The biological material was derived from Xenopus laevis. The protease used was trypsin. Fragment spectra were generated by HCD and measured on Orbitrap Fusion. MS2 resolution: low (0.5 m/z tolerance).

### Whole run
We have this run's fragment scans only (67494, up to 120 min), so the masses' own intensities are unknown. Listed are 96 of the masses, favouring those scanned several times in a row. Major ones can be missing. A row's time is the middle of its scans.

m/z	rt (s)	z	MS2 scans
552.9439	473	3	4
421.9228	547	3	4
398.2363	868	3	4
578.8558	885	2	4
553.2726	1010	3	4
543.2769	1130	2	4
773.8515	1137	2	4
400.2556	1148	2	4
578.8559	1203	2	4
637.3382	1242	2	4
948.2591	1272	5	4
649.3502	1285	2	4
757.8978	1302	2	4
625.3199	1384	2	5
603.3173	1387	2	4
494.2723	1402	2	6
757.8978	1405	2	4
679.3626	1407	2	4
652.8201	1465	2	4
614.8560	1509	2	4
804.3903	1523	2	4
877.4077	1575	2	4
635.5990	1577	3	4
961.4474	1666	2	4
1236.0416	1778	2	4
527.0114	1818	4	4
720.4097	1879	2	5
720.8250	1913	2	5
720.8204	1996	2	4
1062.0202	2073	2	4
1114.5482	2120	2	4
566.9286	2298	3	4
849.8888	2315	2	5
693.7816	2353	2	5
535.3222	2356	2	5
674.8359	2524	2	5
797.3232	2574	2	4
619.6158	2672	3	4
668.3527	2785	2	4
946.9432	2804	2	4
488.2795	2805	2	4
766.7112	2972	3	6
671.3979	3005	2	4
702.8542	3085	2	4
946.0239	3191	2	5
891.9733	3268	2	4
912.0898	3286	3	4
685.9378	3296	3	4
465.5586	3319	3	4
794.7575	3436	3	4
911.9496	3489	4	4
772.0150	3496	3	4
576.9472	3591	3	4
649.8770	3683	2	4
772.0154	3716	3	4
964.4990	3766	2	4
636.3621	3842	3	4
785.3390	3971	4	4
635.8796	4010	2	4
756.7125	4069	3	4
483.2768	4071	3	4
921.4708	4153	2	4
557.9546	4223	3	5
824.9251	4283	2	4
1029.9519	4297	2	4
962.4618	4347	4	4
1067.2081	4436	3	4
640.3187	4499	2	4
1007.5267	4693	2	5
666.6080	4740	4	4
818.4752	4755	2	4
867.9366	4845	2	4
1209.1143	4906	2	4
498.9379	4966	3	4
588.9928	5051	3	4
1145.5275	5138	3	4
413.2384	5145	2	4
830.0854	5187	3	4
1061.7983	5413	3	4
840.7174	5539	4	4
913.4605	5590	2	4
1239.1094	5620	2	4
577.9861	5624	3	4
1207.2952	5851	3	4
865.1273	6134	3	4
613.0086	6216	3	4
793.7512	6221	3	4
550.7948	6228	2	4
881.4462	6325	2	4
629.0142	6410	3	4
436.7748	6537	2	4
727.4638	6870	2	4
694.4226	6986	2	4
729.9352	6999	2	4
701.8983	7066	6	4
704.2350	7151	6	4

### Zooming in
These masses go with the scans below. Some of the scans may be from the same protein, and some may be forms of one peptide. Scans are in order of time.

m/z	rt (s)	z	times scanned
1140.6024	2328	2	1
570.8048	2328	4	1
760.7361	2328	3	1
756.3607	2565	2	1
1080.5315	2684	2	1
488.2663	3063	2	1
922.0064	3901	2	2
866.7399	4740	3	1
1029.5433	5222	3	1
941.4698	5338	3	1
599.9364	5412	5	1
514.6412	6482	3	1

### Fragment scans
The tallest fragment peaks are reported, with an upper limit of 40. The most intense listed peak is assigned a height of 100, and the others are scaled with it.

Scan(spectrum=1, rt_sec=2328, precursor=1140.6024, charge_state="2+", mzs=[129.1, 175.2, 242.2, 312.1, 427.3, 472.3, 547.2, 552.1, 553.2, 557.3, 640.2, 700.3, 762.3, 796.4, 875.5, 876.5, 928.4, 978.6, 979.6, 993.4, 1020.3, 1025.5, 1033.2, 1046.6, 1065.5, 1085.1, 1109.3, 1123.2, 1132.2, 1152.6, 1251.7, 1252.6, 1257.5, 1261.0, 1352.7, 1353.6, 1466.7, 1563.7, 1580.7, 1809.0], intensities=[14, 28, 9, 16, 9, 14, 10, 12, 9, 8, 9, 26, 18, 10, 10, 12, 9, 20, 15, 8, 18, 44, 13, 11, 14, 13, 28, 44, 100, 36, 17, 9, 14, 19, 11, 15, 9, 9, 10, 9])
Best candidate: LKETIDNNTVSSPLQSLQHR (0.99)
Assignments: 1152.6 = y_10, 175.2 = y_1, 700.3 = b_6 or b_13++, 978.6 = y_8, 1020.3 = y_18++, 1251.7 = y_11, 312.1 = y_2, 979.6 = y_8 isotope, 472.3 = b_4, 1065.5 = y_9, 1352.7 = y_12, 796.4 = b_7-H2O, 1580.7 = y_14, 1563.7 = y_14-NH3, 1809.0 = y_16, 242.2 = b_2, 640.2 = y_5, 928.4 = b_8, 1252.6 = y_11 isotope, 1466.7 = y_13, 557.3 = a_5

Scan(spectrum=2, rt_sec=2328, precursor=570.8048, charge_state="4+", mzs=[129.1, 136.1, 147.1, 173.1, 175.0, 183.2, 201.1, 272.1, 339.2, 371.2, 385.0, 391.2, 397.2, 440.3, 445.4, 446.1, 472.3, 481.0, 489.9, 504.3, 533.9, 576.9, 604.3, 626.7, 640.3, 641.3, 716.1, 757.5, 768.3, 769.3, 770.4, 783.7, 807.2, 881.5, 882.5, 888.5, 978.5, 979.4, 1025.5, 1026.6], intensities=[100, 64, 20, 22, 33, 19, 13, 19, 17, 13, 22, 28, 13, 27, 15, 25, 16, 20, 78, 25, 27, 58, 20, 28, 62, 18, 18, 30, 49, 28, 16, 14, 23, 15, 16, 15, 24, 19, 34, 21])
The same neutral mass as scan 1, at another charge and at about the same time. Recurring here: scan 1's b_4, y_1, y_5 and y_8.
Best candidate: LKETIDNNTVSSPLQSLQHR (0.99)
Assignments: 489.9 = y_13+++ or y_8++, 640.3 = y_5, 576.9 = y_10++, 768.3 = y_6, 175.0 = y_1, 626.7 = y_11++, 769.3 = y_6 isotope, 440.3 = y_3, 978.5 = y_8, 385.0 = y_10+++ or y_6++, 979.4 = y_8 isotope, 641.3 = y_5 isotope, 472.3 = b_4, 881.5 = y_7, 371.2 = b_3

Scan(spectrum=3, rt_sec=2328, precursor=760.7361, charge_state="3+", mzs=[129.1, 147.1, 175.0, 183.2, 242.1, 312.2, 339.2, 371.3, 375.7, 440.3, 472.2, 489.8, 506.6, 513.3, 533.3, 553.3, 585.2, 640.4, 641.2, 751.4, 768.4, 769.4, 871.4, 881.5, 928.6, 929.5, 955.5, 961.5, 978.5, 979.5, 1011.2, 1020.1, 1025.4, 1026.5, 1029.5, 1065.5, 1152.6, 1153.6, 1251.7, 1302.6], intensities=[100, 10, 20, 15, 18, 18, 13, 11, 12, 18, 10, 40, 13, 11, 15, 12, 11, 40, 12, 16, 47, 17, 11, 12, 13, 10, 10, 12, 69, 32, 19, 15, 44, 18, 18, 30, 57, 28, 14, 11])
The same neutral mass as scan 2, in a different charge state and at about the same time. Recurring here: that scan's b_3, b_4, y_1, y_3, y_5, y_6, y_7 and y_8.
Best candidate: LKETIDNNTVSSPLQSLQHR (0.99)
Assignments: 978.5 = y_8, 1152.6 = y_10, 768.4 = y_6, 489.8 = y_13+++ or y_8++, 640.4 = y_5, 979.5 = y_8 isotope, 1065.5 = y_9, 1153.6 = y_10 isotope, 175.0 = y_1, 1011.2 = y_18-H2O++, 440.3 = y_3, 312.2 = y_2, 1029.5 = b_9, 242.1 = b_2, 769.4 = y_6 isotope, 751.4 = y_6-NH3, 1020.1 = y_18++, 533.3 = y_9++, 1251.7 = y_11, 961.5 = y_8-NH3, 553.3 = y_4, 641.2 = y_5 isotope, 881.5 = y_7, 585.2 = b_5, 371.3 = b_3, 1302.6 = b_12, 955.5 = y_17++, 472.2 = b_4

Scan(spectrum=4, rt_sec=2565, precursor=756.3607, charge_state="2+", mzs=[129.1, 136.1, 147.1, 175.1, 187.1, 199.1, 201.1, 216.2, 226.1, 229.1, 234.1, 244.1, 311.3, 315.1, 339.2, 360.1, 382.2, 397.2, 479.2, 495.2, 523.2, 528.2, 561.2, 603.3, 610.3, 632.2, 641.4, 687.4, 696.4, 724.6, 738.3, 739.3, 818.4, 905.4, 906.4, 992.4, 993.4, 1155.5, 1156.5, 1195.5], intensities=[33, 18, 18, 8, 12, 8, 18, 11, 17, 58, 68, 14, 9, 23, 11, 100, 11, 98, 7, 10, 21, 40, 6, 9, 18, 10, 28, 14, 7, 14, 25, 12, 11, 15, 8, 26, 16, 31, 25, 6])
Best candidate: AATIYSSWAEEQR (0.90)
Assignments: 1155.5 = y_9, 992.4 = y_8, 1156.5 = y_9 isotope, 136.1 = Y immonium, 226.1 = b_3-H2O, 993.4 = y_8 isotope, 905.4 = y_7, 244.1 = b_3, 339.2 = b_4-H2O, 216.2 = a_3, 818.4 = y_6, 632.2 = y_5, 175.1 = y_1, 906.4 = y_7 isotope, 561.2 = y_4

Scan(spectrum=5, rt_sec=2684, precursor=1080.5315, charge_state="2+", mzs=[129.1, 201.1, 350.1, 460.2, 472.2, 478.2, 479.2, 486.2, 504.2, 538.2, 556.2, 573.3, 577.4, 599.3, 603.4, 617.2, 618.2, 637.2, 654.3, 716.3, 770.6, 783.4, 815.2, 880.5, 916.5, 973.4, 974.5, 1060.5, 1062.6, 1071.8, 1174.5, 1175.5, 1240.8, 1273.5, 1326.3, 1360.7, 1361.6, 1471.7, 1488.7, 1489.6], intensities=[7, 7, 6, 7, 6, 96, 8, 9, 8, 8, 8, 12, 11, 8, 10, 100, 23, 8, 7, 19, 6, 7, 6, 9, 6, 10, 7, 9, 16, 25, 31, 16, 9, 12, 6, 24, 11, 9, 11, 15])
Best candidate: QLDDTVQSVNSGTVVPSGNSR (0.99)
Assignments: 617.2 = y_6, 478.2 = y_10-H2O++, 1174.5 = y_12, 1071.8 = p-H2O++, 1360.7 = y_14, 618.2 = y_6 isotope, 716.3 = y_7, 1175.5 = y_12 isotope, 1273.5 = y_13, 573.3 = b_5, 1361.6 = y_14 isotope, 1488.7 = y_15, 973.4 = y_10, 1060.5 = y_11, 1471.7 = y_15-NH3, 599.3 = y_6-H2O, 556.2 = b_5-NH3, 637.2 = y_13++, 654.3 = b_6-H2O, 974.5 = y_10 isotope, 783.4 = b_7-NH3, 916.5 = y_9, 815.2 = y_8, 472.2 = b_4

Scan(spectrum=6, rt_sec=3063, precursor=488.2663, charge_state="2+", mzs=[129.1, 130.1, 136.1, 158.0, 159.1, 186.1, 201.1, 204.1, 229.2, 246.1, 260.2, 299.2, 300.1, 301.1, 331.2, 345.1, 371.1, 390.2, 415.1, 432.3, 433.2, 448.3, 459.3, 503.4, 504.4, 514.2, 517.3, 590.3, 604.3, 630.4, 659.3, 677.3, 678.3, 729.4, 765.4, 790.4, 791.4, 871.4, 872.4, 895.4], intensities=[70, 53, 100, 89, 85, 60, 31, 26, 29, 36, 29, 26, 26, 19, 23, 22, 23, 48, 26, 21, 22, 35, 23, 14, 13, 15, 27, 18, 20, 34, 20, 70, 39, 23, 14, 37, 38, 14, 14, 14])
Best candidate: NALSSLWGK (0.99)
Assignments: 158.0 = a_2, 159.1 = W immonium, 677.3 = y_6, 129.1 = y_1-H2O, 186.1 = b_2, 390.2 = y_3, 678.3 = y_6 isotope, 790.4 = y_7, 299.2 = b_3, 204.1 = y_2, 659.3 = y_6-H2O, 590.3 = y_5, 503.4 = y_4

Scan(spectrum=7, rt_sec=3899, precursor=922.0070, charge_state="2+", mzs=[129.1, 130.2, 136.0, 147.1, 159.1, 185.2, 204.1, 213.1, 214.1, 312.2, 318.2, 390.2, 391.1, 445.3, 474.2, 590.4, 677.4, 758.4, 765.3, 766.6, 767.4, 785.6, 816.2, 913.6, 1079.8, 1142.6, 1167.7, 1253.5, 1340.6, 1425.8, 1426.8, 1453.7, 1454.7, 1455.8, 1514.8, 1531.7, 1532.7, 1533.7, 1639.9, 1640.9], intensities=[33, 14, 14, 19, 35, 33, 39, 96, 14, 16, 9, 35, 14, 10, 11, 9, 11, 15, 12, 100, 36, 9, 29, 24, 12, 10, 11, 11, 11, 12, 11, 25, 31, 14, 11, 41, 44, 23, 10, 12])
Relative to scan 6, this peptide measures about 867.48 Da heavier. Recurring here: scan 6's y_2, y_3, y_5 and y_6.
Best candidate: VLVPSTDRNALSSLWGK (0.99)
Assignments: 766.6 = y_14++, 213.1 = b_2, 1532.7 = y_14 isotope, 1531.7 = y_14, 204.1 = y_2, 390.2 = y_3, 159.1 = W immonium, 129.1 = y_1-H2O, 185.2 = a_2, 816.2 = y_15++, 1453.7 = b_14, 147.1 = y_1, 312.2 = b_3, 1425.8 = a_14, 1640.9 = b_15 isotope, 1514.8 = y_14-NH3, 677.4 = y_6, 1340.6 = b_13, 1253.5 = b_12, 1639.9 = b_15, 590.4 = y_5

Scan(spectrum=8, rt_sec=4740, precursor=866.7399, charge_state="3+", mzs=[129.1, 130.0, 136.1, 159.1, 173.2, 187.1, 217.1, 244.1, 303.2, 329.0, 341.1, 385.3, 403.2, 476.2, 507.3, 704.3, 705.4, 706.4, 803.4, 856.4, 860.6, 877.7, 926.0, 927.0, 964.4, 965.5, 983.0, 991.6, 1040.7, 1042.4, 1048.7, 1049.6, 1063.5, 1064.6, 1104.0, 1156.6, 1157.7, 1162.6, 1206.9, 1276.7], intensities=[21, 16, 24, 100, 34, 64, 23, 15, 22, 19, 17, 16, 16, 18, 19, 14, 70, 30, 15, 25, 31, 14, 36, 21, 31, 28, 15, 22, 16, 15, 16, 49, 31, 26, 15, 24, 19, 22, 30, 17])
Best candidate: SVTDVDMMNSGWLVVGKEDVDSSK (0.90)
Assignments: 159.1 = W immonium, 187.1 = b_2, 926.0 = y_17++, 860.6 = y_16++, 1063.5 = y_10, 964.4 = y_9, 1206.9 = y_22++, 1064.6 = y_10 isotope, 217.1 = y_2-NH3, 303.2 = y_3-H2O, 1162.6 = y_11, 991.6 = y_18++, 129.1 = y_1-H2O, 507.3 = y_14+++, 385.3 = b_4-H2O, 403.2 = b_4, 803.4 = y_15++

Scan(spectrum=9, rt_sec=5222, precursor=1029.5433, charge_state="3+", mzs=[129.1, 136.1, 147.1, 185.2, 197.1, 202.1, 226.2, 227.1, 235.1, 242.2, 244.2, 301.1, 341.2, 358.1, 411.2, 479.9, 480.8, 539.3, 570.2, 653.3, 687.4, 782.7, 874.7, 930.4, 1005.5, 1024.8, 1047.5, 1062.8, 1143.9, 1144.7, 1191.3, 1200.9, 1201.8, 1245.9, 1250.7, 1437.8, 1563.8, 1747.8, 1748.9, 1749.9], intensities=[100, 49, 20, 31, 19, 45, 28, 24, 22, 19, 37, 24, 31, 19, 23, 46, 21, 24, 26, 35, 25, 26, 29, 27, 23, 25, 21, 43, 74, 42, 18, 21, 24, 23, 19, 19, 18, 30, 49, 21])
Best candidate: SNVSSLVNPSLLQPSPVWVDQVSAGSYKK (0.90)
Assignments: 129.1 = y_1-H2O, 1143.9 = y_21++, 136.1 = Y immonium, 202.1 = b_2, 653.3 = y_6, 1747.8 = y_16, 874.7 = y_16++, 570.2 = b_6-H2O, 782.7 = y_14++, 687.4 = b_7, 301.1 = b_3, 1200.9 = y_22++, 147.1 = y_1, 1250.7 = y_23++, 1563.8 = y_14

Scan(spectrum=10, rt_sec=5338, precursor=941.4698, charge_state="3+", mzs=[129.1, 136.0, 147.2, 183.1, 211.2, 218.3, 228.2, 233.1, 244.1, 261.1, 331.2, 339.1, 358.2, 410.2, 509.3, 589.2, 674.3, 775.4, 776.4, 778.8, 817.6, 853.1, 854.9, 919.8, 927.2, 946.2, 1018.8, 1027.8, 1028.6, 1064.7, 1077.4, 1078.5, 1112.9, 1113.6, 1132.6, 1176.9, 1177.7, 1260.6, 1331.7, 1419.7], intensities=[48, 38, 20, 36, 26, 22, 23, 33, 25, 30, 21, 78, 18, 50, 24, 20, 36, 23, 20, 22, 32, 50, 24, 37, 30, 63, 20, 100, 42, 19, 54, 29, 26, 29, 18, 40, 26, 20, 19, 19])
Best candidate: MEPLQAVYSVANTSAEEVKTPMDLAK (0.99)
Assignments: 1027.8 = y_19++, 946.2 = y_18++, 1077.4 = y_20++, 853.1 = y_16++, 129.1 = y_1-H2O, 1176.9 = y_22++, 136.0 = Y immonium, 674.3 = y_6, 233.1 = a_2, 817.6 = y_15++, 261.1 = b_2, 1113.6 = y_10-H2O, 1112.9 = y_21++, 854.9 = y_24+++, 775.4 = y_7, 218.3 = y_2, 331.2 = y_3, 1260.6 = y_11, 147.2 = y_1, 1018.8 = y_19-H2O++, 1331.7 = y_12, 358.2 = b_3

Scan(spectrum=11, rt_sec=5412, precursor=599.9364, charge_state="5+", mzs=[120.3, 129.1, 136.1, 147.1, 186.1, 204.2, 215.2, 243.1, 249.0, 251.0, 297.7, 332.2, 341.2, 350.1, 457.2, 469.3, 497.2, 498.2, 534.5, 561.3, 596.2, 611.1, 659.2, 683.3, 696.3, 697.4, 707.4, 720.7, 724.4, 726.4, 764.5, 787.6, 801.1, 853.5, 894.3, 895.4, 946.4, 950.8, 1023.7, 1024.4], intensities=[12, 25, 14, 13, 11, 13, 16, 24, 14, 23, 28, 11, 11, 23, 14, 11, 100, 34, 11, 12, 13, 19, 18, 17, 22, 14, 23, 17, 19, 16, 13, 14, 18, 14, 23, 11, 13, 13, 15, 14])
Best candidate: HLVFPLLEFLSVKEIYNEKELLHGK (0.99)
Assignments: 497.2 = b_4, 498.2 = b_4 isotope, 297.7 = b_5++, 129.1 = y_1-H2O, 251.0 = b_2, 894.3 = y_15++, 350.1 = b_3, 707.4 = b_6, 696.3 = y_6, 801.1 = y_13++, 683.3 = y_17+++, 136.1 = Y immonium, 249.0 = b_4++, 1024.4 = y_17++, 950.8 = y_16++ or b_24+++, 147.1 = y_1, 332.2 = b_3-H2O, 341.2 = y_3, 534.5 = y_13+++ or y_9++, 186.1 = y_2-H2O

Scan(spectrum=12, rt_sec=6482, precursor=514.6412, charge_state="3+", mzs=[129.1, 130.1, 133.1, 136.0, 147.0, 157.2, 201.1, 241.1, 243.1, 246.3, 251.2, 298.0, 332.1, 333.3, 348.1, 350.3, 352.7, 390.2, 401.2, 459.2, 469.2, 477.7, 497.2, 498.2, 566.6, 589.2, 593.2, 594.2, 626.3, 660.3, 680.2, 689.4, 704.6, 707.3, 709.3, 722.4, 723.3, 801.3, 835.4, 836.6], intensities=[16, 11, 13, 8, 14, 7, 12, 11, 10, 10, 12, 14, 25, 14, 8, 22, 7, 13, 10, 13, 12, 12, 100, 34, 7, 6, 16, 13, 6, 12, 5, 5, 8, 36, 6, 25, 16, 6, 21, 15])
Compared with scan 11, the neutral mass is about 1453.74 Da lighter. Shared peaks include scan 11's b_2, b_3, b_4, b_6 and y_1.
Best candidate: HLVFPLLEFLSVK (0.99)
Assignments: 497.2 = b_4, 707.3 = b_6, 498.2 = b_4 isotope, 332.1 = b_3-H2O, 722.4 = y_6, 350.3 = b_3, 835.4 = y_7, 593.2 = y_5, 129.1 = y_1-H2O, 147.0 = y_1, 251.2 = b_2, 469.2 = a_4, 246.3 = y_2, 352.7 = y_6-H2O++

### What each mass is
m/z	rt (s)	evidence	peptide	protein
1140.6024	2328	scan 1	LKETIDNNTVSSPLQSLQHR	eif3e-a (or a close relative)
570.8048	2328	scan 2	LKETIDNNTVSSPLQSLQHR	eif3e-a (or a close relative)
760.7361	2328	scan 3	LKETIDNNTVSSPLQSLQHR	eif3e-a (or a close relative)
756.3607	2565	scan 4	AATIYSSWAEEQR	gbf1.L
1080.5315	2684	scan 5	QLDDTVQSVNSGTVVPSGNSR	Activating signal cointegrator 1 (A0A974DCJ4)
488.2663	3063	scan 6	NALSSLWGK	eif3e-a (or a close relative)
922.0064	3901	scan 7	VLVPSTDRNALSSLWGK	eif3e-a (or a close relative)
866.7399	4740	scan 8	SVTDVDMMNSGWLVVGKEDVDSSK	gbf1.L
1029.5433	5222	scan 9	SNVSSLVNPSLLQPSPVWVDQVSAGSYKK	Activating signal cointegrator 1 (A0A974DCJ4)
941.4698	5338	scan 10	MEPLQAVYSVANTSAEEVKTPMDLAK	Activating signal cointegrator 1 (A0A974DCJ4)
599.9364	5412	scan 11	HLVFPLLEFLSVKEIYNEKELLHGK	eif3e-a (or a close relative)
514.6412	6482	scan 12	HLVFPLLEFLSVK	eif3e-a (or a close relative)

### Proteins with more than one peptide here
- Scans 1, 2, 3, 6, 7, 11 and 12: 5 peptides of Eukaryotic translation initiation factor 3 subunit E-A (eif3e-a, Q05AY2). These scans cover residues 17-41, 157-173 and 193-212 of its 446 residues. Each could also come from a close relative.
- Scans 4 and 8: 2 peptides of Golgi-specific brefeldin A-resistance guanine nucleotide exchange factor 1 (gbf1.L, A0A8J1L5D9). These scans cover residues 1377-1400 and 1552-1564 of its 1889 residues.
- Scans 5, 9 and 10: 3 peptides of Activating signal cointegrator 1 (XELAEV_18018080mg, A0A974DCJ4). These scans cover residues 110-135, 343-363 and 366-394 of its 567 residues.